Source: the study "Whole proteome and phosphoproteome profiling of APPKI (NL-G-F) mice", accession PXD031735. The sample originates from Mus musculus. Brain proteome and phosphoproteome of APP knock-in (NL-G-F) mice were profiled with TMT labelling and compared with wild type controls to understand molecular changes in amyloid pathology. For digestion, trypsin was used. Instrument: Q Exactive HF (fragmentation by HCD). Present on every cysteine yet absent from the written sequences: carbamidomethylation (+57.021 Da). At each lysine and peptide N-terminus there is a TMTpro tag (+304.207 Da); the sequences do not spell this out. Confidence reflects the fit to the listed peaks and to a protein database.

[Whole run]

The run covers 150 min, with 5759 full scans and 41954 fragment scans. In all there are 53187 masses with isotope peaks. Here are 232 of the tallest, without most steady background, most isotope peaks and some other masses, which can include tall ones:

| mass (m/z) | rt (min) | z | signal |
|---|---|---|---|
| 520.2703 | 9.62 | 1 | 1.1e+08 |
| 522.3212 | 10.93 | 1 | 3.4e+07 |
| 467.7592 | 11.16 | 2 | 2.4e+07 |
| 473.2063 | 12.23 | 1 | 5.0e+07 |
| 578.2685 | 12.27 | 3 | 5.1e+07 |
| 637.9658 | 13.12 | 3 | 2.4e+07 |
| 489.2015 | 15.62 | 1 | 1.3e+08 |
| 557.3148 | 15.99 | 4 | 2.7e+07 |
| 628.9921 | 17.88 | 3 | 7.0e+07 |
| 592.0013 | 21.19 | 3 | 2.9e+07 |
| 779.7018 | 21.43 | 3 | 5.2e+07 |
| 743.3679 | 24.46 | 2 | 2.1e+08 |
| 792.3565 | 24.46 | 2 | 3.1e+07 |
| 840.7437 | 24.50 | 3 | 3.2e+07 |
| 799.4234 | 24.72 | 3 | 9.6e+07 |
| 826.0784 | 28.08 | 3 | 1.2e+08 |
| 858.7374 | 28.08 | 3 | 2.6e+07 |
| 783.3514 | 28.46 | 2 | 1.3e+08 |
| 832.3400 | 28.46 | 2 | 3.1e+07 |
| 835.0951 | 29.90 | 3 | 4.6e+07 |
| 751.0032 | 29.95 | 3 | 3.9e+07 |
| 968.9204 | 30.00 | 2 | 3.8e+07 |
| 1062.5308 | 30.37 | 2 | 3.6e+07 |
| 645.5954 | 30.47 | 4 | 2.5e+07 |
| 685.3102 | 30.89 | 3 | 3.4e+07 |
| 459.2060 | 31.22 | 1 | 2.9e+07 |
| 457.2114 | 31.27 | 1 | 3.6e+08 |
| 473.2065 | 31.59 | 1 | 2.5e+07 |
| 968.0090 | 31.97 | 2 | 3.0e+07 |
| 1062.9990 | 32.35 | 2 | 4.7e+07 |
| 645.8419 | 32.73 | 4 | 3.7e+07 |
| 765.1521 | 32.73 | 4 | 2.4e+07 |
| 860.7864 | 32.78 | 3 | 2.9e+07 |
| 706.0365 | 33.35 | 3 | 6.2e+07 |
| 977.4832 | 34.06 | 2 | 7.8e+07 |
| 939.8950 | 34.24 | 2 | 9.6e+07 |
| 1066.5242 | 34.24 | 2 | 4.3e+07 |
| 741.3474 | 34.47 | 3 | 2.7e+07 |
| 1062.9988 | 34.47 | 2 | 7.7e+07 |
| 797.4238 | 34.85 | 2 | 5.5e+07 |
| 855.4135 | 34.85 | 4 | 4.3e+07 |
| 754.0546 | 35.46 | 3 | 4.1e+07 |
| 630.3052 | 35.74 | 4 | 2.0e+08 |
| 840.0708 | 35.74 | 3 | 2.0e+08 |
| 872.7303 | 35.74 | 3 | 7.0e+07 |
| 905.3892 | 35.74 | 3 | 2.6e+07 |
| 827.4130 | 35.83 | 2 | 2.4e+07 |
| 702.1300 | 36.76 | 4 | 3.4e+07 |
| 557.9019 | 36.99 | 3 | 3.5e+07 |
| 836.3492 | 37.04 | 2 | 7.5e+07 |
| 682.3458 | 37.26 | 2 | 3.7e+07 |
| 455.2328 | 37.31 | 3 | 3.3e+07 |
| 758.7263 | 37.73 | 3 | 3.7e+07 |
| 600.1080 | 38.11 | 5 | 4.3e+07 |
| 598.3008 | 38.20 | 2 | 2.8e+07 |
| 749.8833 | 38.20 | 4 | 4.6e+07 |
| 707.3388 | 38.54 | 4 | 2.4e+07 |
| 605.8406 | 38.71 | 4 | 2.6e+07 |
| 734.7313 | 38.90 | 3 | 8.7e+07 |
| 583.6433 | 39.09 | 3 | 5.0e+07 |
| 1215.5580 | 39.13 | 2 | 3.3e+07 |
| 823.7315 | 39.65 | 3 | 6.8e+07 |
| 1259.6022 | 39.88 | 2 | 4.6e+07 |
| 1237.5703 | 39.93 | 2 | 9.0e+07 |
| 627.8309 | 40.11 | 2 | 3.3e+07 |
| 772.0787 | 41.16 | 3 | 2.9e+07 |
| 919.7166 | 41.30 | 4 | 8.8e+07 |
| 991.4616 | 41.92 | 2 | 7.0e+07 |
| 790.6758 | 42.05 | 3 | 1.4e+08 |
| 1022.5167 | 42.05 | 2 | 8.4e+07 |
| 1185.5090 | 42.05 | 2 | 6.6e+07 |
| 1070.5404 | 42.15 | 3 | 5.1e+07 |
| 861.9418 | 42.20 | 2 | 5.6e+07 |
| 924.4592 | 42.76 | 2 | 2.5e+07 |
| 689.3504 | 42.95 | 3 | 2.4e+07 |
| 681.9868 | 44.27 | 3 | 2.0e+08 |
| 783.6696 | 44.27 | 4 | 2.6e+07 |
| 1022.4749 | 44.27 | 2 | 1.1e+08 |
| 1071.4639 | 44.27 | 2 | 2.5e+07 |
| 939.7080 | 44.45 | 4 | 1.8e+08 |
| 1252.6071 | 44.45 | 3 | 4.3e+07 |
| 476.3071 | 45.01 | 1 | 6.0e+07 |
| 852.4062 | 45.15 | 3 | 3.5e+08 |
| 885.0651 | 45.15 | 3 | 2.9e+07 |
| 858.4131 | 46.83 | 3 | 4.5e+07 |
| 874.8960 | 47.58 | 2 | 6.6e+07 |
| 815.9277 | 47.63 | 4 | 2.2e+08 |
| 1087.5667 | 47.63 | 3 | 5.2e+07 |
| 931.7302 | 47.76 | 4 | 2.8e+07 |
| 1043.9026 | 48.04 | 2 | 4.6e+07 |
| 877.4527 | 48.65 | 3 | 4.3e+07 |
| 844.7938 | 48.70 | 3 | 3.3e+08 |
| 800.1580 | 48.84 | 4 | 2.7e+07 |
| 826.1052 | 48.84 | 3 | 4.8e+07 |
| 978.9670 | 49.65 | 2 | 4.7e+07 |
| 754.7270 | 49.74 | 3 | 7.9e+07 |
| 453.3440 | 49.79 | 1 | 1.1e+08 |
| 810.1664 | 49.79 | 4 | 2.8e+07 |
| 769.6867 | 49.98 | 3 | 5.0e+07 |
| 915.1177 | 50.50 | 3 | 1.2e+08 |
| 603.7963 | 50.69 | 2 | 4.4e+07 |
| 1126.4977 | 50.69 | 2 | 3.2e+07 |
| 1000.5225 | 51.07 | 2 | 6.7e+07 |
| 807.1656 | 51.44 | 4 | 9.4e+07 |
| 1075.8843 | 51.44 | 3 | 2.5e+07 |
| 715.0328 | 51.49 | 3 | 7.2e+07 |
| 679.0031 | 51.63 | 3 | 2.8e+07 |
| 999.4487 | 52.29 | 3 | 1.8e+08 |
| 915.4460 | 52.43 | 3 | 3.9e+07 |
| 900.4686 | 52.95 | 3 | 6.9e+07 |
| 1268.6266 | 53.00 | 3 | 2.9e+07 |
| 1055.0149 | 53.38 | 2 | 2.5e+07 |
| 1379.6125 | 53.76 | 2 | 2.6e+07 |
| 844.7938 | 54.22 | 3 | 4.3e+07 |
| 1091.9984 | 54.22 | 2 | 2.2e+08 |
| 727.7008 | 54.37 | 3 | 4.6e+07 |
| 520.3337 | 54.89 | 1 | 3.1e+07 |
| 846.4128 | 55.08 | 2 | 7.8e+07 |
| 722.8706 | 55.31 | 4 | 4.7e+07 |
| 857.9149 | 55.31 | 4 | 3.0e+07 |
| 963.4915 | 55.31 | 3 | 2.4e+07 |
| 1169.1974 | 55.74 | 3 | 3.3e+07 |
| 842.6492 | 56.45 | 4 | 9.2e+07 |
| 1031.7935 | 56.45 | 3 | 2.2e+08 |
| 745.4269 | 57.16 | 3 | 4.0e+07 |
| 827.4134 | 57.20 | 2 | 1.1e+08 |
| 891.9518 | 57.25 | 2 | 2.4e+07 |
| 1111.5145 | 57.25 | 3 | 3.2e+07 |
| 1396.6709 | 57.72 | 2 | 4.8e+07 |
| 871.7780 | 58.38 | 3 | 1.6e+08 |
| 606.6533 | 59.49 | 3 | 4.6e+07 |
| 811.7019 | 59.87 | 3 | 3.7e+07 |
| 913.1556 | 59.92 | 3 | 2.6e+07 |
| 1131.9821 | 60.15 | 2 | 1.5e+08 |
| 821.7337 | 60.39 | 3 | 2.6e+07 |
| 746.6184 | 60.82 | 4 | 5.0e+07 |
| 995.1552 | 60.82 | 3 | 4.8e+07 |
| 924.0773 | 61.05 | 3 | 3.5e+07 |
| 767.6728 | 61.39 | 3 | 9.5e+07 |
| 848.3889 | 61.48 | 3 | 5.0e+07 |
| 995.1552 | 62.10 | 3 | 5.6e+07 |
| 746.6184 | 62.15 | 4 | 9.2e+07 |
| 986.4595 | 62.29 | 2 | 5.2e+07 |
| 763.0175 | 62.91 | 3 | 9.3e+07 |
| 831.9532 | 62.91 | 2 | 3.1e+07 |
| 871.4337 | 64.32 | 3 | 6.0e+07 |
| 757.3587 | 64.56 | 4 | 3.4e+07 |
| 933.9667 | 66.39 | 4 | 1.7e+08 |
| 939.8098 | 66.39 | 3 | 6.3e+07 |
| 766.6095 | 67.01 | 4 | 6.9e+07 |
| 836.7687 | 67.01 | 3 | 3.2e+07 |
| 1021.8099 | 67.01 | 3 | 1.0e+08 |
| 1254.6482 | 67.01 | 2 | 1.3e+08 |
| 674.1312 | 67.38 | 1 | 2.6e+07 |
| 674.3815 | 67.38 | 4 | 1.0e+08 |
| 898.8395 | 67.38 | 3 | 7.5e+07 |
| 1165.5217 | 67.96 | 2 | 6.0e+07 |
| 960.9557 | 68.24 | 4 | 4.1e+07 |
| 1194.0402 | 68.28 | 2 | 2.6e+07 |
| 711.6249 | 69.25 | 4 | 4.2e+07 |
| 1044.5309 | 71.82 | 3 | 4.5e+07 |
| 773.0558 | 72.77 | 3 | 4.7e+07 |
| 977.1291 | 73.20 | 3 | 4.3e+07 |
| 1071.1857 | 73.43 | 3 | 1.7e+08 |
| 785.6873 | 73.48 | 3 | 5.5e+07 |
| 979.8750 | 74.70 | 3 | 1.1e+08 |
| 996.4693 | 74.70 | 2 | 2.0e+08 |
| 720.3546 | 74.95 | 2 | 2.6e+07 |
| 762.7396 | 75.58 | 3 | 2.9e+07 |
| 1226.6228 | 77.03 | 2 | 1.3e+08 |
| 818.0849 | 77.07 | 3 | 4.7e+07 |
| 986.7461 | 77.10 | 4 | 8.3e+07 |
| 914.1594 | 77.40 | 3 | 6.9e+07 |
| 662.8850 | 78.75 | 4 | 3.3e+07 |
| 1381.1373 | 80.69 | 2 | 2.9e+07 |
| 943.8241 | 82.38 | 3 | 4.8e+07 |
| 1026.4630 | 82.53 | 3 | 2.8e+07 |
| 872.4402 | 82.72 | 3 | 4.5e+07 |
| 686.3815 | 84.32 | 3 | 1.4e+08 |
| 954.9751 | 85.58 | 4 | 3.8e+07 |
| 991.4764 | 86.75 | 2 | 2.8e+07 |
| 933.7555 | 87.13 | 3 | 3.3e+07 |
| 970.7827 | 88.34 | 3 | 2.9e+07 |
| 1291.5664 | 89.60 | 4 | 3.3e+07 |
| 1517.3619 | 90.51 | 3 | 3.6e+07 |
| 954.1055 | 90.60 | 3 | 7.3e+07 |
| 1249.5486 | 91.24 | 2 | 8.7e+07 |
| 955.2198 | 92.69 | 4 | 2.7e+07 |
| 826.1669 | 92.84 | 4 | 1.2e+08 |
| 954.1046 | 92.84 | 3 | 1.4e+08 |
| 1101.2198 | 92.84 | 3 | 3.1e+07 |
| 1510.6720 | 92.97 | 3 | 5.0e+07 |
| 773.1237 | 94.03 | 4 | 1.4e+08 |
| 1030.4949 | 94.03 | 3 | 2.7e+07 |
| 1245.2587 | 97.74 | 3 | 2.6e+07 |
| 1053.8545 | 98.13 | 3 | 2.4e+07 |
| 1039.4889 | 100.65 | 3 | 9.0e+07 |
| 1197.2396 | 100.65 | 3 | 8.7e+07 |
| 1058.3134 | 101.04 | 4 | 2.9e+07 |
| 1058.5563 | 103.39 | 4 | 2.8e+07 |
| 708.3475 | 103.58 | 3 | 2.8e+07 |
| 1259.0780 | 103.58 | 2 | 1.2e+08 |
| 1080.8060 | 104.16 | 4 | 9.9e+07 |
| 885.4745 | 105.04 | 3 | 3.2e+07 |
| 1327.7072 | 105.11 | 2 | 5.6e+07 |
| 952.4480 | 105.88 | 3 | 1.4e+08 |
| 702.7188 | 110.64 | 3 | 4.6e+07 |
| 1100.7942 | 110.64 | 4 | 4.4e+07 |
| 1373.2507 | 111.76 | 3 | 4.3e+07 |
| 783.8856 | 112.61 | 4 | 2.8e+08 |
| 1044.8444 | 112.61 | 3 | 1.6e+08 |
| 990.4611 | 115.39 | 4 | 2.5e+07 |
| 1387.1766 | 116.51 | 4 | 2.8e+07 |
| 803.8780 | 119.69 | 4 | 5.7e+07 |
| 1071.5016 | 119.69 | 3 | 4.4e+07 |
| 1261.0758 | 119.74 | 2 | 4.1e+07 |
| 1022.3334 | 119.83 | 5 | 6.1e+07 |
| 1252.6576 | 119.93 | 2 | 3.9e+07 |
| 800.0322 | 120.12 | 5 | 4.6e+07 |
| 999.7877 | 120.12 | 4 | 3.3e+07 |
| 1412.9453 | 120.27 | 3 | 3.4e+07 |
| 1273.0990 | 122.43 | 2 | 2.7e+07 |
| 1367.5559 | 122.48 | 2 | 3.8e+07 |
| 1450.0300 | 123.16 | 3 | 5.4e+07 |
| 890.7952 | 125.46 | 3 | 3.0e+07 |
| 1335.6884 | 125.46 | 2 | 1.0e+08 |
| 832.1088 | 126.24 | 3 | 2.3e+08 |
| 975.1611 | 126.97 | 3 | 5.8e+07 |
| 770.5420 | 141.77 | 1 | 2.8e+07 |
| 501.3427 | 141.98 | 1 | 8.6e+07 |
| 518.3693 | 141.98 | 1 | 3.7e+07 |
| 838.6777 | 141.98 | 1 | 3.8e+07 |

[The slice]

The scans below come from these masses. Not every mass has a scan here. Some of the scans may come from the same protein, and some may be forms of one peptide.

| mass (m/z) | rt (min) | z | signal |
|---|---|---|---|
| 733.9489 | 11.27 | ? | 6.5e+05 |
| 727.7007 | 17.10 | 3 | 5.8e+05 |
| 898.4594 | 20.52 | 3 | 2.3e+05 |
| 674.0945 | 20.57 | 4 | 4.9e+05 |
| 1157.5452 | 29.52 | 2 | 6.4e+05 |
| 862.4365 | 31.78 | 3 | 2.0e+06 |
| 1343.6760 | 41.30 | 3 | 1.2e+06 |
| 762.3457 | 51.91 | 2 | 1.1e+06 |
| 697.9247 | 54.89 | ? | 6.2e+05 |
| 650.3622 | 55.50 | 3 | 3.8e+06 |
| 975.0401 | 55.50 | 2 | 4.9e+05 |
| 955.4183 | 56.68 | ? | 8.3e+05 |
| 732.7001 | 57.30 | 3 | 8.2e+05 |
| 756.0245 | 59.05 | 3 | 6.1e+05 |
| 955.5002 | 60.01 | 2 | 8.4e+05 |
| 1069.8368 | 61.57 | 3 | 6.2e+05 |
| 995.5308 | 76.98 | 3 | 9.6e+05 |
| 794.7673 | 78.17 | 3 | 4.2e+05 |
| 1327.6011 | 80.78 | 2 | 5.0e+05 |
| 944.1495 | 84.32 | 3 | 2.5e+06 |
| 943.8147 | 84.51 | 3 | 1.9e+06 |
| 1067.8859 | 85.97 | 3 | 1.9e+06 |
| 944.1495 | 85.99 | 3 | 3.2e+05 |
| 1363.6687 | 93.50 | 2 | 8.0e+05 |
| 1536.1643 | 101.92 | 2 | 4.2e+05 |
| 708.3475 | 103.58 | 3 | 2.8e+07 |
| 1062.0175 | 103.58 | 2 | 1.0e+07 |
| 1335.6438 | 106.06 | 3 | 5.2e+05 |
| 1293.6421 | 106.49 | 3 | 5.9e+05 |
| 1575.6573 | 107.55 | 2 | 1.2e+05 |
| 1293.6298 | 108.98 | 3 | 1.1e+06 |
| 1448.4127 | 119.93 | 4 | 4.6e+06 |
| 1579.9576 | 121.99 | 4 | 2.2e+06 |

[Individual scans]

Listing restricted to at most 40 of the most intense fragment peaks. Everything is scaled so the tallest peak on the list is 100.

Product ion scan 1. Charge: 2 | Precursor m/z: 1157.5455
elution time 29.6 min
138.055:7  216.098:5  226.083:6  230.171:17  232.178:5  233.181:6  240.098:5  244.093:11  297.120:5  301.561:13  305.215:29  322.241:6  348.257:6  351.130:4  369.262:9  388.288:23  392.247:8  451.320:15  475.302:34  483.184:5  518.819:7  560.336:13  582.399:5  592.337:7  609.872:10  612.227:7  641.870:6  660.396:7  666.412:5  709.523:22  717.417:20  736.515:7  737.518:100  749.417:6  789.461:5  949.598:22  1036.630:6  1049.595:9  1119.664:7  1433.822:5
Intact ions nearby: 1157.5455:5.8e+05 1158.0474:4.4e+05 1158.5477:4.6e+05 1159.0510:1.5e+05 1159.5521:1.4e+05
Ions assigned:
737.52 → b1
305.22 → tag ion
949.60 → b3
709.52 → a1
1119.66 → b5-CH4SO
1036.63 → b4
749.42 → b8++
1433.82 → b8-CH4SO
Peptide candidates:
  KPDSM[Oxidation]VTNSS[Phospho]TENEA: 35%
  KPDSM[Oxidation]VTNS[Phospho]STENEA: 30%
  KPDSM[Oxidation]VTNSST[Phospho]ENEA: 20%
Source protein: Cytoplasmic dynein 1 light intermediate chain 2 (Dync1li2, Q6PDL0)

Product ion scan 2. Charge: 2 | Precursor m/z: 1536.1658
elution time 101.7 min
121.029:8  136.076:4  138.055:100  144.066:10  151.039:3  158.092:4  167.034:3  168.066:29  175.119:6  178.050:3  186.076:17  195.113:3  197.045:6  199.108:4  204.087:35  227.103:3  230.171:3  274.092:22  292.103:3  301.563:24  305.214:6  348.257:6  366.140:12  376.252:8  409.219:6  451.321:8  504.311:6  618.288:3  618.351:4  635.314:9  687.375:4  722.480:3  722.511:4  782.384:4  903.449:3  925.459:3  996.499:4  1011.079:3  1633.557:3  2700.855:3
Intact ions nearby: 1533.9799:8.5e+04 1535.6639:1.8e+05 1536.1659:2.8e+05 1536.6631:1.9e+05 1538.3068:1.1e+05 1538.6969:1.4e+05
Ions assigned:
635.31 → y5
376.25 → b1
348.26 → a1
175.12 → y1
504.31 → b2
409.22 → y3
305.21 → tag ion
158.09 → y1-NH3
687.38 → b4-H3PO4
136.08 → immonium Y
782.38 → y6
618.35 → b3
618.29 → y5-NH3
903.45 → b6-H3PO4
Peptide candidates:
  AQNS[Phospho]TDSAAEEEEEAEAAAFPEAYR with an M+1 precursor: 75%
  AQNST[Phospho]DSAAEEEEEAEAAAFPEAYR with an M+1 precursor: 10%
Source protein: Brain-enriched guanylate kinase-associated protein (Begain, Q68EF6)

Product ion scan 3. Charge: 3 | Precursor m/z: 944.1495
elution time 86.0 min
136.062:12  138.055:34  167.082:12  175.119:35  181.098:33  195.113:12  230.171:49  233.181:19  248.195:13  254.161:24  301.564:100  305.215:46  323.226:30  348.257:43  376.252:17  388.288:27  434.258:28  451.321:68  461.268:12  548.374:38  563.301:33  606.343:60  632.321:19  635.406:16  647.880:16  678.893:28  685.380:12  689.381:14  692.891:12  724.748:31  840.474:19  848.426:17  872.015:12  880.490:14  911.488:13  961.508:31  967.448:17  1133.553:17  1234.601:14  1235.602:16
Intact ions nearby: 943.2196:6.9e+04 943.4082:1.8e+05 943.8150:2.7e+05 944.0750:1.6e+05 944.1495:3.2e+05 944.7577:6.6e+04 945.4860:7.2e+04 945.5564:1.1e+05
Ions assigned:
305.22 → tag ion
175.12 → y1
961.51 → y9
1133.55 → y11
848.43 → y8
1235.60 → y12 M+1
1234.60 → y12
692.89 → b7-H3PO4++
Peptide candidates:
  KQSES[Phospho]SFITGDINSSASLNR with an M+1 precursor: 35%
  KQSESS[Phospho]FITGDINSSASLNR with an M+1 precursor: 30%
  KQS[Phospho]ESSFITGDINSSASLNR with an M+1 precursor: 25%
Source protein: Adhesion G protein-coupled receptor L3 (Adgrl3, Q80TS3)

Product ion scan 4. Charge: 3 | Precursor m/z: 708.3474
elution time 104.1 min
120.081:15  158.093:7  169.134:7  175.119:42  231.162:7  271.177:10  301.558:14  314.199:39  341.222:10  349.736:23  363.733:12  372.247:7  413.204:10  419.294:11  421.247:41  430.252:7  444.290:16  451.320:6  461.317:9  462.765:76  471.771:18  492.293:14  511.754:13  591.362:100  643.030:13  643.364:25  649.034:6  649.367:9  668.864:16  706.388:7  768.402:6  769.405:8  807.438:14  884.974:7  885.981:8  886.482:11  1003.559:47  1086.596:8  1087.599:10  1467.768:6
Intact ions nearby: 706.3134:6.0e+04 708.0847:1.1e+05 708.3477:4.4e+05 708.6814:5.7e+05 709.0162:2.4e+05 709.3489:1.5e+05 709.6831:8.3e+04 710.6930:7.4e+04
Ions assigned:
591.36 → y5
1003.56 → y9
175.12 → y1
421.25 → b5-H3PO4++
314.20 → b3-H3PO4++
120.08 → immonium F
807.44 → y7
492.29 → y4
511.75 → b6-H3PO4++
363.73 → b4-H3PO4++
1087.60 → y10-H3PO4 M+1
413.20 → internal PVTD
271.18 → y2-NH3
461.32 → b1
1086.60 → y10-H3PO4
706.39 → y6
158.09 → y1-NH3
231.16 → b1++
Peptide candidates:
  RPS[Phospho]VDT[Phospho]PVTDVGFLR: 99%
Source protein: Brain-enriched guanylate kinase-associated protein (Begain, Q68EF6)

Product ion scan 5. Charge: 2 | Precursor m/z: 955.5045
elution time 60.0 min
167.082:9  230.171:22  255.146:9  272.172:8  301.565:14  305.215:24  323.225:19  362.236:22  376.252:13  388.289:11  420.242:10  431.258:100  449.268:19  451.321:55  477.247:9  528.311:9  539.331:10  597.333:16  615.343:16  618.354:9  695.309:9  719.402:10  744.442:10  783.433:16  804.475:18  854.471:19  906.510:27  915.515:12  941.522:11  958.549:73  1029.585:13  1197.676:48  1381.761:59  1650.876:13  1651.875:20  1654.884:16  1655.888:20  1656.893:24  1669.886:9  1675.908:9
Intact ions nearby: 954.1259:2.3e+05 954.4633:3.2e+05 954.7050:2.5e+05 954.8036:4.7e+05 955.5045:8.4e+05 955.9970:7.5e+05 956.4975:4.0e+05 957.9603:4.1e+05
Ions assigned:
958.55 → y10
1381.76 → y15
1197.68 → y13
906.51 → parent-H3PO4++
305.22 → tag ion
362.24 → b1
854.47 → b7-H3PO4
804.48 → y8
615.34 → b4-H3PO4
783.43 → b6-H3PO4
1029.59 → y11
941.52 → y10-NH3
539.33 → y5
255.15 → y2-NH3
528.31 → b3-H3PO4
695.31 → b4-H2O
477.25 → internal PGPPAG
272.17 → y2
Peptide candidates:
  GS[Phospho]PSPAAPGPPAGPLPR: 55%
  GSPS[Phospho]PAAPGPPAGPLPR: 35%
Source protein: Isoform 2 of Capping protein, Arp2/3 and myosin-I linker protein 2 (Carmil2, Q3V3V9-2) (or a close relative)

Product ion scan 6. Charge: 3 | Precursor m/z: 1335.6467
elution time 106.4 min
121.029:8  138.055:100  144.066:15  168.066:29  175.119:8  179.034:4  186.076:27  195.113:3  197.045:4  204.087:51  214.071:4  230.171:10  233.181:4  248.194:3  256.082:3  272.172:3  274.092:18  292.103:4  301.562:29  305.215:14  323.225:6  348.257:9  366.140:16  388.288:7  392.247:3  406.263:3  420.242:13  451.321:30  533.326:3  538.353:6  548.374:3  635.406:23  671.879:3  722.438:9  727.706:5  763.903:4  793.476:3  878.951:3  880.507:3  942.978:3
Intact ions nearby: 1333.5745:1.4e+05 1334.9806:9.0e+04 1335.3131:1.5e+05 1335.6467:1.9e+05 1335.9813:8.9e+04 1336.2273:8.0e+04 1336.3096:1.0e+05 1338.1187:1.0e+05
Ions assigned:
451.32 → y1
635.41 → y3
305.22 → tag ion
420.24 → b1
722.44 → y4
538.35 → y2
763.90 → b8-H3PO4++
793.48 → y5
671.88 → b6++
880.51 → y6
392.25 → a1
942.98 → b11-H3PO4++
533.33 → b2
878.95 → b10-H3PO4++
Peptide candidates:
  DIKFDDS[Phospho]DTEQIAEEGDDNLANSASPSK with an M+1 precursor: 80%
  DIKFDDSDT[Phospho]EQIAEEGDDNLANSASPSK with an M+1 precursor: 5%
Source protein: 1-phosphatidylinositol 3-phosphate 5-kinase (Pikfyve, Q9Z1T6)

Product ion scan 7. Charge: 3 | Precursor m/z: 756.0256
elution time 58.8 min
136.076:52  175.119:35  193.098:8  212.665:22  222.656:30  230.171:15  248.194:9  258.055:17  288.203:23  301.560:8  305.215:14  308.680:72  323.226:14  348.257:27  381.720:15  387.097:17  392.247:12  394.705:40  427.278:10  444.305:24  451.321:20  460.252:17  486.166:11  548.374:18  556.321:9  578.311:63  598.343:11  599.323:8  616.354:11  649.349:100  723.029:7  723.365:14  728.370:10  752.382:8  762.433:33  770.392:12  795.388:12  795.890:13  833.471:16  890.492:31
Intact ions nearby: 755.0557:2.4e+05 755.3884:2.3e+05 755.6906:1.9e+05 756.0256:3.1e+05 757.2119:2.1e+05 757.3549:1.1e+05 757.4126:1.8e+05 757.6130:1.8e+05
Ions assigned:
649.35 → b4
308.68 → y5++
578.31 → b3
136.08 → immonium Y
394.71 → y7++
175.12 → y1
762.43 → b5
890.49 → b7
222.66 → y3++
444.31 → y3
288.20 → y2
833.47 → b6
305.22 → tag ion
723.37 → parent-H3PO4+++ M+1
795.89 → y16-H3PO4++ M+1
770.39 → y7-H2O
795.39 → y16-H3PO4++
392.25 → b1
616.35 → y5
598.34 → y5-H2O
427.28 → y3-NH3
599.32 → y5-NH3
723.03 → parent-H3PO4+++
Peptide candidates:
  SADALAGYAAS[Phospho]DGDGDRLR with an M+1 precursor: 95%
Source protein: Brain-enriched guanylate kinase-associated protein (Begain, Q68EF6)

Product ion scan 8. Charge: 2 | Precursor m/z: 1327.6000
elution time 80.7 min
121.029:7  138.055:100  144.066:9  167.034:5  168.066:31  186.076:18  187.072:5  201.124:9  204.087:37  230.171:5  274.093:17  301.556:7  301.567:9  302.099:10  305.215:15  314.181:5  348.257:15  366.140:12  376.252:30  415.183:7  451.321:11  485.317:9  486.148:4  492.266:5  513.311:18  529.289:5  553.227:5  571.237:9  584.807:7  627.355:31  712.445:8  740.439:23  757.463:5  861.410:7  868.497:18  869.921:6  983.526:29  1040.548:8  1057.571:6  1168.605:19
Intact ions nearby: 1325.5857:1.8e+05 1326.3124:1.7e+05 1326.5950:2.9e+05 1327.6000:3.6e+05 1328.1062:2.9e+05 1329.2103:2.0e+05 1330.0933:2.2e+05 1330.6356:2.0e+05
Ions assigned:
627.36 → b3
376.25 → b1
983.53 → b6
740.44 → b4
1168.61 → b8
513.31 → b2
868.50 → b5
305.22 → tag ion
348.26 → a1
302.10 → internal GED
485.32 → a2
712.45 → a4
1040.55 → b7
415.18 → internal DLGE
869.92 → b14-H3PO4++
Peptide candidates:
  AHNLQDGQLS[Phospho]DTGDLGEDIASN: 55%
  AHNLQDGQLSDT[Phospho]GDLGEDIASN: 30%
  AHNLQDGQLSDTGDLGEDIAS[Phospho]N: 5%
Source protein: Kinesin-like protein KIF21A (Kif21a, Q9QXL2)

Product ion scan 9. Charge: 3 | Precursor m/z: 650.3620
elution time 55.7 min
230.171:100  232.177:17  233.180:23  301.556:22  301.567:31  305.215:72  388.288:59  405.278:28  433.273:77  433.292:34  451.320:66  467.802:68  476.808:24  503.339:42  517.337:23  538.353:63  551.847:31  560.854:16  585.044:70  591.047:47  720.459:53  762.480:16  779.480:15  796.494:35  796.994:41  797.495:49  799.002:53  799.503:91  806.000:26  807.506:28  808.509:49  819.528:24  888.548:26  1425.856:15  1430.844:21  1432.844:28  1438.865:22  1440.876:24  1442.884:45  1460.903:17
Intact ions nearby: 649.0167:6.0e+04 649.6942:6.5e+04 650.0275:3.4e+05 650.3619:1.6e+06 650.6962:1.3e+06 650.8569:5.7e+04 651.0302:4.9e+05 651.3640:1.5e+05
Ions assigned:
433.27 → b1
305.22 → tag ion
467.80 → b3-H3PO4++
451.32 → y1
538.35 → y2
720.46 → y4-H3PO4
433.29 → b2++
405.28 → a1
819.53 → y5-H3PO4
517.34 → b4-H3PO4++
Peptide candidates:
  QKS[Phospho]VS[Phospho]LSK: 90%
  QKS[Phospho]VSLS[Phospho]K: 5%
Source protein: TBC1 domain family member 24 (Tbc1d24, Q3UUG6)

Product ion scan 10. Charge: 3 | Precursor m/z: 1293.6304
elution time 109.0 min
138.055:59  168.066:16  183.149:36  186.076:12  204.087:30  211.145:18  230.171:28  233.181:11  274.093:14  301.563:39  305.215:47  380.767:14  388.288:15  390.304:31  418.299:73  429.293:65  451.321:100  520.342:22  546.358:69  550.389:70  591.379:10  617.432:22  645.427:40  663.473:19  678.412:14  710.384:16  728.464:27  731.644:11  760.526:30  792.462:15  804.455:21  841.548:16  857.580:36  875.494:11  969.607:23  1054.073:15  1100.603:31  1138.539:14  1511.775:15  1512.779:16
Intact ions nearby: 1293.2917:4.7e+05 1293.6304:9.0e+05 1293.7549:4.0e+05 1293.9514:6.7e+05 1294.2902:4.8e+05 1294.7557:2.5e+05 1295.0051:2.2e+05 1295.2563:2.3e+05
Ions assigned:
451.32 → y1
418.30 → b1
546.36 → b2
305.22 → tag ion
645.43 → b3
390.30 → a1
728.46 → b4-CH4SO
969.61 → b6-CH4SO
617.43 → a3
520.34 → y2-H3PO4
841.55 → b5-CH4SO
792.46 → b4
678.41 → y4-H3PO4
591.38 → y3-H3PO4
Peptide candidates:
  LQVM[Oxidation]IQPS[Phospho]EDIVRPENGPEQPQAGSSAS[Phospho]K with an M+2 precursor: 60%
  LQVM[Oxidation]IQPSEDIVRPENGPEQPQAGS[Phospho]SAS[Phospho]K with an M+2 precursor: 20%
Source protein: Sodium- and chloride-dependent GABA transporter 1 (Slc6a1, P31648)

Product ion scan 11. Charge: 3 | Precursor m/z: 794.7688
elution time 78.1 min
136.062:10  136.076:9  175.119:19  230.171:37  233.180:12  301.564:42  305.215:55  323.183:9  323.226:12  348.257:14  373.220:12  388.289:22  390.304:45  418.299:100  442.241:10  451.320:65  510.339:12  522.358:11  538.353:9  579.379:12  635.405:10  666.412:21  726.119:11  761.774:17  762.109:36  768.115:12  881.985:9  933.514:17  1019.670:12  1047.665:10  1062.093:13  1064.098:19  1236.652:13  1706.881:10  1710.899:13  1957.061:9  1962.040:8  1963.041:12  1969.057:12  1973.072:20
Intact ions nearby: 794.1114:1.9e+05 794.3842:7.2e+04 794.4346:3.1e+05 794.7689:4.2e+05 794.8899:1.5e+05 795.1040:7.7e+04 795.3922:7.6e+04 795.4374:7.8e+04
Ions assigned:
418.30 → b1
451.32 → y1
305.22 → tag ion
390.30 → a1
762.11 → parent-H3PO4+++ M+1
666.41 → y4
933.51 → y17-H3PO4++
761.77 → parent-H3PO4+++
1236.65 → y11
579.38 → y3
522.36 → y2
1047.67 → b7-H3PO4
Peptide candidates:
  LPS[Phospho]RPPLPGSGGSQSGAK with an M+1 precursor: 85%
Source protein: Protein phosphatase methylesterase 1 (Ppme1, Q8BVQ5)

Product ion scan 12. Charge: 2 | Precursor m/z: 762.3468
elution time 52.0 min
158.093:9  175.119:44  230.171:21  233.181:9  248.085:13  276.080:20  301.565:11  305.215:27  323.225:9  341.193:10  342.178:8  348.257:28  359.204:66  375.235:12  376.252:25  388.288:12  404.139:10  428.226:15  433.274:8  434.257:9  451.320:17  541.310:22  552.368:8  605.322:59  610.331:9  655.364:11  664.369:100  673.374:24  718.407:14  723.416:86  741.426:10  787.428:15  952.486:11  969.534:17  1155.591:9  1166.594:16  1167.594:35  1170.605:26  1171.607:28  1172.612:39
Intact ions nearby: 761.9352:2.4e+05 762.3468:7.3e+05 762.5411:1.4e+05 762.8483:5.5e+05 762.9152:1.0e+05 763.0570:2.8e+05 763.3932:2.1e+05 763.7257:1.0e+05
Ions assigned:
359.20 → y3
605.32 → b4
175.12 → y1
348.26 → a1
305.22 → tag ion
376.25 → b1
541.31 → y5-H3PO4
428.23 → y4-H3PO4
787.43 → b6-H3PO4
718.41 → b5
341.19 → y3-H2O
158.09 → y1-NH3
433.27 → b2
342.18 → y3-NH3
Peptide candidates:
  AGGDLS[Phospho]LS[Phospho]PSR: 99%
Source protein: Brain-enriched guanylate kinase-associated protein (Begain, Q68EF6)

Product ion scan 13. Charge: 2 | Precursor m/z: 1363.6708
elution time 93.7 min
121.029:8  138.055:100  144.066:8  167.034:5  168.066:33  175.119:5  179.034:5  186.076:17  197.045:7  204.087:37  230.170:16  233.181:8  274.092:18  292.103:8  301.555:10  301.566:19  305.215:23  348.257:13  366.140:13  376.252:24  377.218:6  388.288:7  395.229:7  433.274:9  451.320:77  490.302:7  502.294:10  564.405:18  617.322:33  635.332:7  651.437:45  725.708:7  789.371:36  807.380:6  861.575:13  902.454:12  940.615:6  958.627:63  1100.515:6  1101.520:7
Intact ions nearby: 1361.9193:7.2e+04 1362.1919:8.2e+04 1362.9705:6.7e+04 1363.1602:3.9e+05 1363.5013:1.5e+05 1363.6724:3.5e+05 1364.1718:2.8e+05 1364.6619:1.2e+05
Ions assigned:
451.32 → y1
958.63 → y6
651.44 → y3
789.37 → b6-H3PO4
617.32 → b4-H3PO4
376.25 → b1
305.22 → tag ion
564.41 → y2
861.58 → y5
348.26 → a1
902.45 → b7-H3PO4
502.29 → b3-H3PO4
433.27 → b2
395.23 → internal PPIS
940.62 → y6-H2O
Peptide candidates:
  AGS[Phospho]DGDIM[Oxidation]DSSTETPPISIK with an M+1 precursor: 80%
  AGSDGDIM[Oxidation]DSSTET[Phospho]PPISIK with an M+1 precursor: 10%
Source protein: Isoform 2 of Capping protein, Arp2/3 and myosin-I linker protein 2 (Carmil2, Q3V3V9-2) (or a close relative)

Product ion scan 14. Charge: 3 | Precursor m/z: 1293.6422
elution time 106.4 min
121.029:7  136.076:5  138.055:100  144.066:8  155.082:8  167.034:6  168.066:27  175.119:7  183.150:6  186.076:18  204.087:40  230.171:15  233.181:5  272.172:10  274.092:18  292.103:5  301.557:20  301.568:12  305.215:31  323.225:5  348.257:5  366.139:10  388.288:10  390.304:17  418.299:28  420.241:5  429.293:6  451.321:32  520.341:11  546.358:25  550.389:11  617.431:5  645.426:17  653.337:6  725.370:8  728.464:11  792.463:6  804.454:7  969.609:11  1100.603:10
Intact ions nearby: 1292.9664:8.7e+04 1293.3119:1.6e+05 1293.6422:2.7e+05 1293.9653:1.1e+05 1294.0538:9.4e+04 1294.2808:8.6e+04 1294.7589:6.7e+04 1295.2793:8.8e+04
Ions assigned:
451.32 → y1
305.22 → tag ion
418.30 → b1
546.36 → b2
390.30 → a1
645.43 → b3
728.46 → b4-CH4SO
969.61 → b6-CH4SO
520.34 → y2-H3PO4
792.46 → b4
617.43 → a3
Peptide candidates:
  LQVM[Oxidation]IQPS[Phospho]EDIVRPENGPEQPQAGSSAS[Phospho]K with an M+2 precursor: 25%
  LQVM[Oxidation]IQPSEDIVRPENGPEQPQAGS[Phospho]SAS[Phospho]K with an M+2 precursor: 15%
  LQVM[Oxidation]IQPSEDIVRPENGPEQPQAGSS[Phospho]AS[Phospho]K with an M+2 precursor: 10%
Source protein: Sodium- and chloride-dependent GABA transporter 1 (Slc6a1, P31648), if the peptide is right

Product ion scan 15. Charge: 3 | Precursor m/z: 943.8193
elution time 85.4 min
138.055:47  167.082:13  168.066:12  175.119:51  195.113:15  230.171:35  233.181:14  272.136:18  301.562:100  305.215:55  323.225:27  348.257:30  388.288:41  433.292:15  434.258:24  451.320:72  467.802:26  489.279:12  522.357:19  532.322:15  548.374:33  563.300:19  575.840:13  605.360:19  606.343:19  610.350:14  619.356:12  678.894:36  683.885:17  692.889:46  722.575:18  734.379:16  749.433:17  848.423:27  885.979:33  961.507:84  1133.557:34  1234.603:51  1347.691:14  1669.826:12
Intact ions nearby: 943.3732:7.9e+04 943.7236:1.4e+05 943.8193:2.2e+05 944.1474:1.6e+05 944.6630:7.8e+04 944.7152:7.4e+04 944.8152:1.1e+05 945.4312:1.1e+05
Ions assigned:
961.51 → y9
305.22 → tag ion
175.12 → y1
1234.60 → y12
692.89 → b7-H3PO4++
1133.56 → y11
885.98 → b11-H3PO4++
848.42 → y8
467.80 → b3-H3PO4++
272.14 → y2-NH3
749.43 → b8-H3PO4++
734.38 → y7
532.32 → b4-H3PO4++
433.29 → b2++
1347.69 → y13
575.84 → b5-H3PO4++
619.36 → b6-H3PO4++
489.28 → y4
Peptide candidates:
  KQS[Phospho]ESSFITGDINSSASLNR: 98%
Source protein: Adhesion G protein-coupled receptor L3 (Adgrl3, Q80TS3)

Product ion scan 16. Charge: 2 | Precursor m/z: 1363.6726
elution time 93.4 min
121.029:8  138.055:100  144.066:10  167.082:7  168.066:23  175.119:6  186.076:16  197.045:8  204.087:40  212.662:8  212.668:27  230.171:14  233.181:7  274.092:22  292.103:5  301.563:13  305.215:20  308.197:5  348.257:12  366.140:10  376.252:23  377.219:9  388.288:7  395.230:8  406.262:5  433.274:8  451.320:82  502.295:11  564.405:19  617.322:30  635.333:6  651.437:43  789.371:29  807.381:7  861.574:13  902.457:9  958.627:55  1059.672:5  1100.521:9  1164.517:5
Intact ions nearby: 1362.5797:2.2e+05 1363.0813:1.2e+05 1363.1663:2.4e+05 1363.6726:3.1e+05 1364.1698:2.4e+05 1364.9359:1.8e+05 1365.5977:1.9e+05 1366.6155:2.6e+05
Ions assigned:
451.32 → y1
958.63 → y6
651.44 → y3
617.32 → b4-H3PO4
789.37 → b6-H3PO4
376.25 → b1
305.22 → tag ion
564.41 → y2
861.57 → y5
348.26 → a1
502.30 → b3-H3PO4
902.46 → b7-H3PO4
433.27 → b2
395.23 → internal PPIS
1059.67 → y7
308.20 → internal PPI
1164.52 → b9-H3PO4
Peptide candidates:
  AGS[Phospho]DGDIM[Oxidation]DSSTETPPISIK with an M+1 precursor: 80%
Source protein: Isoform 2 of Capping protein, Arp2/3 and myosin-I linker protein 2 (Carmil2, Q3V3V9-2) (or a close relative), if the peptide is right

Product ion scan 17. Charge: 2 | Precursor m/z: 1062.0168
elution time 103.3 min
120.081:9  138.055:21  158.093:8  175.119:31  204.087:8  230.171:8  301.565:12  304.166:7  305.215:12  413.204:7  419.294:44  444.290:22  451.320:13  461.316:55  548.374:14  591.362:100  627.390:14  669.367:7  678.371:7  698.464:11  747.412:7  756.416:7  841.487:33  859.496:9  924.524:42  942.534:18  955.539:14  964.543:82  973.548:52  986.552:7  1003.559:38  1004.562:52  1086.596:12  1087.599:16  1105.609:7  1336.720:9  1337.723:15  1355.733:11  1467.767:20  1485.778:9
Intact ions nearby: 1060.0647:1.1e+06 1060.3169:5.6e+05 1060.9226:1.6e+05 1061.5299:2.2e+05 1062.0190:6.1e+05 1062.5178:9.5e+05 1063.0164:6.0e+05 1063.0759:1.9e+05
The same neutral mass as scan 4, in a different charge state. Recurring here: scan 4's b1, y1, y5 and y9.
Ions assigned:
591.36 → y5
461.32 → b1
1003.56 → y9
841.49 → b5-H3PO4
175.12 → y1
627.39 → b3-H3PO4
305.22 → tag ion
1086.60 → y10-H3PO4
120.08 → immonium F
158.09 → y1-NH3
304.17 → internal VGF
413.20 → internal PVTD
Peptide candidates:
  RPS[Phospho]VDT[Phospho]PVTDVGFLR: 85%
  RPS[Phospho]VDTPVT[Phospho]DVGFLR: 5%
Source protein: Brain-enriched guanylate kinase-associated protein (Begain, Q68EF6)

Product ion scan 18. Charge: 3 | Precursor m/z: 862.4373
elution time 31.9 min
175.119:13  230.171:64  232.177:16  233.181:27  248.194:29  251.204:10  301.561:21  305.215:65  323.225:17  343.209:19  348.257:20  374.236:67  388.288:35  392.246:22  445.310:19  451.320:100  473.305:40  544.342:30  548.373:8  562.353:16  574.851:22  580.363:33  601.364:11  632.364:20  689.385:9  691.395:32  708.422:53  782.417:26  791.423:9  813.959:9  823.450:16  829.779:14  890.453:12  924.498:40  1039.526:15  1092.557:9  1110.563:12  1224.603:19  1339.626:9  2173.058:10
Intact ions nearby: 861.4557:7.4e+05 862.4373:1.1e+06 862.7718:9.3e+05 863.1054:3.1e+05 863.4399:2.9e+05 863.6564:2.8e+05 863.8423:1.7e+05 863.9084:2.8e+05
Ions assigned:
451.32 → y1
305.22 → tag ion
708.42 → y3
473.31 → b2-H3PO4
924.50 → y5
580.36 → y2
691.40 → y3-NH3
544.34 → b3-H3PO4
782.42 → b10-H3PO4++
574.85 → b6-H3PO4++
632.36 → b7-H3PO4++
1224.60 → y8
562.35 → y2-H2O
823.45 → y4
1039.53 → y6
829.78 → parent-H3PO4+++
890.45 → b12-H3PO4++
1110.56 → y7
601.36 → b4-H3PO4
1339.63 → y9
689.39 → b8-H3PO4++
1092.56 → y7-H2O
Peptide candidates:
  S[Phospho]VAGKDDNADTDQEK: 99%
Source protein: Kinesin-like protein KIF21A (Kif21a, Q9QXL2)

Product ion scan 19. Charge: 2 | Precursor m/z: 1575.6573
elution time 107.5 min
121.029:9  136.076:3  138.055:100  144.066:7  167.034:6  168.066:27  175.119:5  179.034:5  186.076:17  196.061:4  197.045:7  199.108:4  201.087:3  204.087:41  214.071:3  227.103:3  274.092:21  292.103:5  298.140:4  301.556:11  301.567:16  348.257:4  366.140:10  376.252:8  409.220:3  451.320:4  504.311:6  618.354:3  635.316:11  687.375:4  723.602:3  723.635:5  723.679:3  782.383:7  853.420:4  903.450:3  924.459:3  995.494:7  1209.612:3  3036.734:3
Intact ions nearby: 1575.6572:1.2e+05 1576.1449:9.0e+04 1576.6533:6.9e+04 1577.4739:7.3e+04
Ions assigned:
635.32 → y5
376.25 → b1
782.38 → y6
995.49 → y9
504.31 → b2
175.12 → y1
348.26 → a1
853.42 → y7
687.38 → b4-H3PO4
618.35 → b3
409.22 → y3
903.45 → b6-H3PO4
136.08 → immonium Y
924.46 → y8
Peptide candidates:
  AQNS[Phospho]TDS[Phospho]AAEEEEEAEAAAFPEAYR: 70%
  AQNST[Phospho]DS[Phospho]AAEEEEEAEAAAFPEAYR: 20%
Source protein: Brain-enriched guanylate kinase-associated protein (Begain, Q68EF6)

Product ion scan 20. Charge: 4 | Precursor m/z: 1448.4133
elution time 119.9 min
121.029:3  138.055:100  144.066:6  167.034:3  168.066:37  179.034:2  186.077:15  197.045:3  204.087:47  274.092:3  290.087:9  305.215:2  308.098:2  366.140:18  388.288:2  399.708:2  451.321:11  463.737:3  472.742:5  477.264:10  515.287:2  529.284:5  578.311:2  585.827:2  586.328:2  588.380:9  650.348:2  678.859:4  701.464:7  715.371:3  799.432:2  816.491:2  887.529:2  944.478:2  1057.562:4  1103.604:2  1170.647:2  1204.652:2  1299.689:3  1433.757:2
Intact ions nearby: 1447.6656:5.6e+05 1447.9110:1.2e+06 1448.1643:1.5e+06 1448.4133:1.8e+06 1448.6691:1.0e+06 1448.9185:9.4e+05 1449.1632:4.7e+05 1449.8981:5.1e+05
Ions assigned: none
Peptide candidates: no confident match

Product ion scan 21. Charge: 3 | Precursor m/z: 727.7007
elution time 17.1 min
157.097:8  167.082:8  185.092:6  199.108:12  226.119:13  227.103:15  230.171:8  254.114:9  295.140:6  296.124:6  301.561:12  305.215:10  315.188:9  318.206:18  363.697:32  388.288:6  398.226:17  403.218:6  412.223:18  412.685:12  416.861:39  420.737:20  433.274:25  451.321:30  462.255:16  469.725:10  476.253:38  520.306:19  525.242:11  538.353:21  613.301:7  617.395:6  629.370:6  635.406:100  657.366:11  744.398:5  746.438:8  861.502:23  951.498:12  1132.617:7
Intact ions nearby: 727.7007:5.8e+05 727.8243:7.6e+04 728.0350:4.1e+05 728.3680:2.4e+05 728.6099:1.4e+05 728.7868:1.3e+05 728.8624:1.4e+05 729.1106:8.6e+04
Ions assigned:
635.41 → y3
476.25 → b6-H3PO4++
363.70 → b4-H3PO4++
451.32 → y1
433.27 → b1
861.50 → y5
538.35 → y2
520.31 → b2
318.21 → y3++
412.22 → b5-H3PO4++
227.10 → internal PE
226.12 → internal PQ
951.50 → b6-H3PO4
199.11 → internal PE-CO
412.69 → b4++
657.37 → b3
525.24 → b6++
305.22 → tag ion
167.08 → internal PS-H2O
746.44 → y4-H2O
157.10 → internal PS-CO
1132.62 → y8
185.09 → internal PS
629.37 → a3
617.40 → y3-H2O
Peptide candidates:
  QSHS[Phospho]PQPSSPEPSK: 99%
Source protein: Junctophilin-1 (Jph1, Q9ET80)

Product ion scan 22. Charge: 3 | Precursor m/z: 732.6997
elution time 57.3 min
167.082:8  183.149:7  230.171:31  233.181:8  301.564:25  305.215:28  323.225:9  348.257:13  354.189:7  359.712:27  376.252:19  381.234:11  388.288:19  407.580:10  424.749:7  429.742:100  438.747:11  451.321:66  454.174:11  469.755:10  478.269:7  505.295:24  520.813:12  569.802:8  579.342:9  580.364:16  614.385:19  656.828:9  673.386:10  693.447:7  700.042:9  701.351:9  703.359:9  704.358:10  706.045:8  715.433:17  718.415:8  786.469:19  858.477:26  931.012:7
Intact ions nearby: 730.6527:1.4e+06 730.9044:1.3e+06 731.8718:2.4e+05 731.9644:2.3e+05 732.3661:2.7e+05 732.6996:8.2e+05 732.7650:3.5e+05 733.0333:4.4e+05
Ions assigned:
429.74 → b6-H3PO4++
451.32 → y1
305.22 → tag ion
359.71 → b4++
858.48 → b6-H3PO4
505.30 → b2
376.25 → b1
786.47 → y4
614.39 → y2
715.43 → y3
348.26 → a1
454.17 → internal PLY[Phospho]
718.42 → b4
478.27 → b7-H3PO4++
Peptide candidates:
  AEGRAS[Phospho]PLY[Phospho]ATYK with an M+1 precursor: 99%
Source protein: Brain-enriched guanylate kinase-associated protein (Begain, Q68EF6)

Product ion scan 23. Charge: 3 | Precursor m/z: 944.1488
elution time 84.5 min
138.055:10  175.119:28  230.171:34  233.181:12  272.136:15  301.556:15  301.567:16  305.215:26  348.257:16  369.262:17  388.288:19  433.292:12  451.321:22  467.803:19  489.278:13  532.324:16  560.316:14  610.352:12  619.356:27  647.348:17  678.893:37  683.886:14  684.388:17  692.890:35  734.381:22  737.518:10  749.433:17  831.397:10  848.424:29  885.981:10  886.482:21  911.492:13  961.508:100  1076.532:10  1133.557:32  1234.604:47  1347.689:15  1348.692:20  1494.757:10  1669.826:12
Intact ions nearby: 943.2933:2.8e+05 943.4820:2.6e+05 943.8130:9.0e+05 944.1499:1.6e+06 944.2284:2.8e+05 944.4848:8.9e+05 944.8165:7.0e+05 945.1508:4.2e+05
Ions assigned:
961.51 → y9
1234.60 → y12
692.89 → b7-H3PO4++
1133.56 → y11
848.42 → y8
175.12 → y1
619.36 → b6-H3PO4++
305.22 → tag ion
734.38 → y7
886.48 → b11-H3PO4++ M+1
1348.69 → y13 M+1
467.80 → b3-H3PO4++
749.43 → b8-H3PO4++
647.35 → y6
369.26 → b1++
532.32 → b4-H3PO4++
1347.69 → y13
272.14 → y2-NH3
560.32 → y5
489.28 → y4
433.29 → b2++
885.98 → b11-H3PO4++
1494.76 → y14
831.40 → y8-NH3
737.52 → b1
1076.53 → y10
Peptide candidates:
  KQS[Phospho]ESSFITGDINSSASLNR with an M+1 precursor: 95%
Source protein: Adhesion G protein-coupled receptor L3 (Adgrl3, Q80TS3)

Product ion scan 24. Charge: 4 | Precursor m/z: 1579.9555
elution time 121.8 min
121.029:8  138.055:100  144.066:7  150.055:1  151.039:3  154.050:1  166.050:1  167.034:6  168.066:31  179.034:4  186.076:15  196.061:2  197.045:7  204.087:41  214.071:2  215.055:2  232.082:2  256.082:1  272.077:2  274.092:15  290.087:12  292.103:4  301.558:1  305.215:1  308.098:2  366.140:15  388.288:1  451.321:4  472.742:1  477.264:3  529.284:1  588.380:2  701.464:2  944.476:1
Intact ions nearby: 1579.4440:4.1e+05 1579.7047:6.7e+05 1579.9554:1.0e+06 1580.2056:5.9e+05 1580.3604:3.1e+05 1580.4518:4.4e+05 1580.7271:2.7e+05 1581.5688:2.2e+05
Ions assigned: none
Peptide candidates: no confident match

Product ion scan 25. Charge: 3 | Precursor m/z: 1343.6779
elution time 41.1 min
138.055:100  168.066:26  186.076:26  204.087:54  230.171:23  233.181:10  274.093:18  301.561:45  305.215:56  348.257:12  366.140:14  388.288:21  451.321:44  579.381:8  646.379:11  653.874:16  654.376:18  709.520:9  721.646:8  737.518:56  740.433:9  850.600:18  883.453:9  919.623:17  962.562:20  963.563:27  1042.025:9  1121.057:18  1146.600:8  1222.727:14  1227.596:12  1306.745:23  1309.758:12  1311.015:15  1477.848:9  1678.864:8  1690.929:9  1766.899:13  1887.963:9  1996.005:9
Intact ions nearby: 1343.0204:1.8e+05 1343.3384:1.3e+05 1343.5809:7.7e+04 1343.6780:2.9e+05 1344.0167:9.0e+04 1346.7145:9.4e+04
Ions assigned:
305.22 → tag ion
737.52 → b1
451.32 → y1
963.56 → y6 M+1
1306.75 → y9
962.56 → y6
850.60 → b2
654.38 → y9++ M+1
919.62 → b3-H2O
653.87 → y9++
1222.73 → b6-H2O
1309.76 → b7-H3PO4
883.45 → y14++
709.52 → a1
1477.85 → b9-H3PO4
579.38 → y2
1678.86 → y13
Peptide candidates:
  KLSSSES[Phospho]PAPDTGSSAASGEADTSRPGTQQK with an M+2 precursor: 35%
  KLS[Phospho]SSESPAPDTGSSAASGEADTSRPGTQQK with an M+2 precursor: 25%
  KLSSS[Phospho]ESPAPDTGSSAASGEADTSRPGTQQK with an M+2 precursor: 10%
  KLSS[Phospho]SESPAPDTGSSAASGEADTSRPGTQQK with an M+2 precursor: 10%
Source protein: Kinesin-like protein KIF21A (Kif21a, Q9QXL2)

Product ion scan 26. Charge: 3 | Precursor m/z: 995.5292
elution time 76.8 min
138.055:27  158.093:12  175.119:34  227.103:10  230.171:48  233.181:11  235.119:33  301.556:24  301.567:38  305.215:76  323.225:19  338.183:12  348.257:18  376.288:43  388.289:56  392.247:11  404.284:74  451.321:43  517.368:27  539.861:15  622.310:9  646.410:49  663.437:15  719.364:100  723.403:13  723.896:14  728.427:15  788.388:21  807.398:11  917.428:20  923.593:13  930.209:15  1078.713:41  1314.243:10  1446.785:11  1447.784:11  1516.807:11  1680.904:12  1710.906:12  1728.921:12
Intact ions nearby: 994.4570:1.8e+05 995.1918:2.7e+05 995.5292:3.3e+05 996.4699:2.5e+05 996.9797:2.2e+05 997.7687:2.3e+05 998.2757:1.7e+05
Ions assigned:
719.36 → y5
305.22 → tag ion
404.28 → b1
646.41 → b3
376.29 → a1
1078.71 → b4
175.12 → y1
235.12 → internal PH
517.37 → b2
788.39 → y6-H3PO4
917.43 → y7-H3PO4
539.86 → b4++
723.90 → y9-H3PO4++
158.09 → y1-NH3
338.18 → y2
807.40 → y10-H3PO4++
1447.78 → y9-H3PO4 M+1
1446.79 → y9-H3PO4
622.31 → y4
Peptide candidates:
  VLEKPPS[Phospho]PKES[Phospho]PHFYR with an M+1 precursor: 99%
Source protein: Junctophilin-1 (Jph1, Q9ET80)

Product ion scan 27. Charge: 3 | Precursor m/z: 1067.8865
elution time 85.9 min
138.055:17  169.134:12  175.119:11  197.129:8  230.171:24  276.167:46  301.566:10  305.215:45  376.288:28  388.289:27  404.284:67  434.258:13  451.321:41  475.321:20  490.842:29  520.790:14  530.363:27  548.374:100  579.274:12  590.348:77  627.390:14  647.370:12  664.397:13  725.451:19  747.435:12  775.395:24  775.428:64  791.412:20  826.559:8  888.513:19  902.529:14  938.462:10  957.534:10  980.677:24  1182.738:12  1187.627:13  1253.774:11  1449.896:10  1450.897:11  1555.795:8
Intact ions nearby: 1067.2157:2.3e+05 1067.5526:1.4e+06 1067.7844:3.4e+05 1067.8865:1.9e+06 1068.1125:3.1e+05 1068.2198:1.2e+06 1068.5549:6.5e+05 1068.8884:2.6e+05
Ions assigned:
548.37 → y2
590.35 → b3
404.28 → b1
775.43 → b5
305.22 → tag ion
451.32 → y1
490.84 → y3++
376.29 → a1
530.36 → y2-H2O
980.68 → y3
475.32 → b2
888.51 → b6
725.45 → y8++
627.39 → y6++
902.53 → internal PVASDK
1187.63 → b9-H3PO4
169.13 → internal PV-CO
747.44 → a5
647.37 → b4
1182.74 → y5
1253.77 → y6
1450.90 → y8 M+1
957.53 → b7-H3PO4
1449.90 → y8
197.13 → internal PV
Peptide candidates:
  VADGQIS[Phospho]TEVS[Phospho]EAPVASDKPK with an M+1 precursor: 60%
  VADGQIST[Phospho]EVS[Phospho]EAPVASDKPK with an M+1 precursor: 35%
Source protein: Sodium- and chloride-dependent GABA transporter 1 (Slc6a1, P31648)

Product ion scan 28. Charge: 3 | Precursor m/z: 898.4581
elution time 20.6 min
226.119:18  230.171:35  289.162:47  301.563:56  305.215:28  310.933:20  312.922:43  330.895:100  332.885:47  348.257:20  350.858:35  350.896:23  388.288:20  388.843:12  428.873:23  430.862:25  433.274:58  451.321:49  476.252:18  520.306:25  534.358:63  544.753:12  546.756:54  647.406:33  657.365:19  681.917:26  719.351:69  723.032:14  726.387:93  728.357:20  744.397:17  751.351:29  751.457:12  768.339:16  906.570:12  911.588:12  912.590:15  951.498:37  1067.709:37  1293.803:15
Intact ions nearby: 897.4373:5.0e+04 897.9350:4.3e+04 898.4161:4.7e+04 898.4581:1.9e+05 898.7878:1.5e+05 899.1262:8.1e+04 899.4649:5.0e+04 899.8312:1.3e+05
Relative to scan 21, the neutral mass is about 512.27 Da heavier. Shared peaks include scan 21's b1, b2, b3 and y1.
Ions assigned:
726.39 → b4-H3PO4
534.36 → y4++
433.27 → b1
451.32 → y1
1067.71 → y4
951.50 → b6-H3PO4
647.41 → y6++
305.22 → tag ion
681.92 → y7-H3PO4++
520.31 → b2
657.37 → b3
476.25 → b6-H3PO4++
1293.80 → y6
Peptide candidates:
  QSHS[Phospho]PQPSS[Phospho]PEPSKK: 90%
  QSHSPQPS[Phospho]S[Phospho]PEPSKK: 5%
Source protein: Junctophilin-1 (Jph1, Q9ET80)

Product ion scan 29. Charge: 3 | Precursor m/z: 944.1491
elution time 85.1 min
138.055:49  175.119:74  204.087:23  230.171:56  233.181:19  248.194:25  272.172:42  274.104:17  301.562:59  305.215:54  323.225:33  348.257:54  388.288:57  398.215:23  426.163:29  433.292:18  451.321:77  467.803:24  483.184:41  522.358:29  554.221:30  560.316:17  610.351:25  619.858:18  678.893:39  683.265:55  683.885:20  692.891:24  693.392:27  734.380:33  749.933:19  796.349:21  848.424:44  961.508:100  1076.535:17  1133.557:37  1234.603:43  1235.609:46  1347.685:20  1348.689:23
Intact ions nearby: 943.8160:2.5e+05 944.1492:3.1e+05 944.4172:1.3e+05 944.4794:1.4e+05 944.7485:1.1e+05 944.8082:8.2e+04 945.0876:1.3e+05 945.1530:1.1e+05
Ions assigned:
961.51 → y9
175.12 → y1
305.22 → tag ion
1235.61 → y12 M+1
848.42 → y8
1234.60 → y12
1133.56 → y11
734.38 → y7
693.39 → b7-H3PO4++ M+1
467.80 → b3-H3PO4++
692.89 → b7-H3PO4++
1348.69 → y13 M+1
1347.69 → y13
433.29 → b2++
1076.54 → y10
560.32 → y5
274.10 → internal TGD
Peptide candidates:
  KQS[Phospho]ESSFITGDINSSASLNR with an M+1 precursor: 80%
  KQSES[Phospho]SFITGDINSSASLNR with an M+1 precursor: 10%
  KQSESS[Phospho]FITGDINSSASLNR with an M+1 precursor: 10%
Source protein: Adhesion G protein-coupled receptor L3 (Adgrl3, Q80TS3)

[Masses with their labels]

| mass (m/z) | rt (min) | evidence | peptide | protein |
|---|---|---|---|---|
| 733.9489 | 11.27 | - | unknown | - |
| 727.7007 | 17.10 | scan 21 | QSHS[Phospho]PQPSSPEPSK | Jph1 |
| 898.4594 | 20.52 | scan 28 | QSHS[Phospho]PQPSS[Phospho]PEPSKK (site uncertain) | Jph1 |
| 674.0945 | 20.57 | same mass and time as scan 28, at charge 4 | QSHS[Phospho]PQPSS[Phospho]PEPSKK (site uncertain) | Jph1 |
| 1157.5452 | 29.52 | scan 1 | KPDSM[Oxidation]VTNSS[Phospho]TENEA (site uncertain) | Dync1li2 |
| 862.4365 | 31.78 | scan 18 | S[Phospho]VAGKDDNADTDQEK | Kif21a |
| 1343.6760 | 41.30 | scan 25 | KLSSSES[Phospho]PAPDTGSSAASGEADTSRPGTQQK with an M+2 precursor (site uncertain) | Kif21a |
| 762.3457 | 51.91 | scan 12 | AGGDLS[Phospho]LS[Phospho]PSR | Begain |
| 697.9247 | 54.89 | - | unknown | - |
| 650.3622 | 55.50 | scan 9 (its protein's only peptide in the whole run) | QKS[Phospho]VS[Phospho]LSK (site uncertain) | Tbc1d24 (rests on one peptide) |
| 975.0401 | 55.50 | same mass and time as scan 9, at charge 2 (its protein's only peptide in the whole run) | QKS[Phospho]VS[Phospho]LSK (site uncertain) | Tbc1d24 (rests on one peptide) |
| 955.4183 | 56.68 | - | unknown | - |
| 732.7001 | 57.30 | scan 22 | AEGRAS[Phospho]PLY[Phospho]ATYK with an M+1 precursor | Begain |
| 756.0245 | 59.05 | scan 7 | SADALAGYAAS[Phospho]DGDGDRLR with an M+1 precursor | Begain |
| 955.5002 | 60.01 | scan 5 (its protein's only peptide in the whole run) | GS[Phospho]PSPAAPGPPAGPLPR (site uncertain) | Carmil2 (or a close relative) (rests on one peptide) |
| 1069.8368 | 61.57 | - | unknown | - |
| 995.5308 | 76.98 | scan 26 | VLEKPPS[Phospho]PKES[Phospho]PHFYR with an M+1 precursor | Jph1 |
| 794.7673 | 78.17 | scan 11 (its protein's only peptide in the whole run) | LPS[Phospho]RPPLPGSGGSQSGAK with an M+1 precursor | Ppme1 (rests on one peptide) |
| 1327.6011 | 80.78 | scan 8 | AHNLQDGQLS[Phospho]DTGDLGEDIASN (site uncertain) | Kif21a |
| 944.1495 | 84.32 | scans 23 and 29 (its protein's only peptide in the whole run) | KQS[Phospho]ESSFITGDINSSASLNR with an M+1 precursor | Adgrl3 (rests on one peptide) |
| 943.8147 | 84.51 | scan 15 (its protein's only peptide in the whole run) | KQS[Phospho]ESSFITGDINSSASLNR | Adgrl3 (rests on one peptide) |
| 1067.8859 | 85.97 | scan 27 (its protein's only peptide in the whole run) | VADGQIS[Phospho]TEVS[Phospho]EAPVASDKPK with an M+1 precursor (site uncertain) | Slc6a1 (rests on one peptide) |
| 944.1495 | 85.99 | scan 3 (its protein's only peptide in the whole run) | KQSES[Phospho]SFITGDINSSASLNR with an M+1 precursor (site uncertain) | Adgrl3 (rests on one peptide) |
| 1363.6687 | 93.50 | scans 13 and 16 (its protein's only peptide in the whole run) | AGS[Phospho]DGDIM[Oxidation]DSSTETPPISIK with an M+1 precursor (site uncertain) | Carmil2 (or a close relative) (rests on one peptide) |
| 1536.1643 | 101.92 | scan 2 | AQNS[Phospho]TDSAAEEEEEAEAAAFPEAYR with an M+1 precursor (site uncertain) | Begain |
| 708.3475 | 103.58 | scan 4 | RPS[Phospho]VDT[Phospho]PVTDVGFLR | Begain |
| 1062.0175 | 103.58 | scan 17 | RPS[Phospho]VDT[Phospho]PVTDVGFLR (site uncertain) | Begain |
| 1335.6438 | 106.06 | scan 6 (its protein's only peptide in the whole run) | DIKFDDS[Phospho]DTEQIAEEGDDNLANSASPSK with an M+1 precursor (site uncertain) | Pikfyve (rests on one peptide) |
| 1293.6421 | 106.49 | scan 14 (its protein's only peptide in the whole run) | LQVM[Oxidation]IQPS[Phospho]EDIVRPENGPEQPQAGSSAS[Phospho]K with an M+2 precursor (only a guess) | Slc6a1, if the peptide is right (rests on one peptide) |
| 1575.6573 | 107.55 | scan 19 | AQNS[Phospho]TDS[Phospho]AAEEEEEAEAAAFPEAYR (site uncertain) | Begain |
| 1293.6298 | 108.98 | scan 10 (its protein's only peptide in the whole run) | LQVM[Oxidation]IQPS[Phospho]EDIVRPENGPEQPQAGSSAS[Phospho]K with an M+2 precursor (site uncertain) | Slc6a1 (rests on one peptide) |
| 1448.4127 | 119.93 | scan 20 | unknown | - |
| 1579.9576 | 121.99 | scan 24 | unknown | - |

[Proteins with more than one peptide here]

- Scans 2, 4, 7, 12, 17, 19 and 22: 5 peptides of Brain-enriched guanylate kinase-associated protein (Begain, Q68EF6). These scans cover residues 244-283, 468-480 and 503-532 of its 600 residues.
- Scans 5 and 13: 2 peptides of Isoform 2 of Capping protein, Arp2/3 and myosin-I linker protein 2 (Carmil2, Q3V3V9-2). These scans cover residues 320-336 and 574-593 of its 738 residues. Each could also come from a close relative. Scan 16 may belong here too.
- Scans 8, 18 and 25: 3 peptides of Kinesin-like protein KIF21A (Kif21a, Q9QXL2). These scans cover residues 571-585, 853-883 and 1651-1672 of its 1672 residues.
- Scans 10 and 27: 2 peptides of Sodium- and chloride-dependent GABA transporter 1 (Slc6a1, P31648). These scans cover residues 8-28 and 567-595 of its 599 residues. Scan 14 may belong here too.
- Scans 21, 26 and 28: 3 peptides of Junctophilin-1 (Jph1, Q9ET80). These scans cover residues 442-457 and 472-486 of its 660 residues.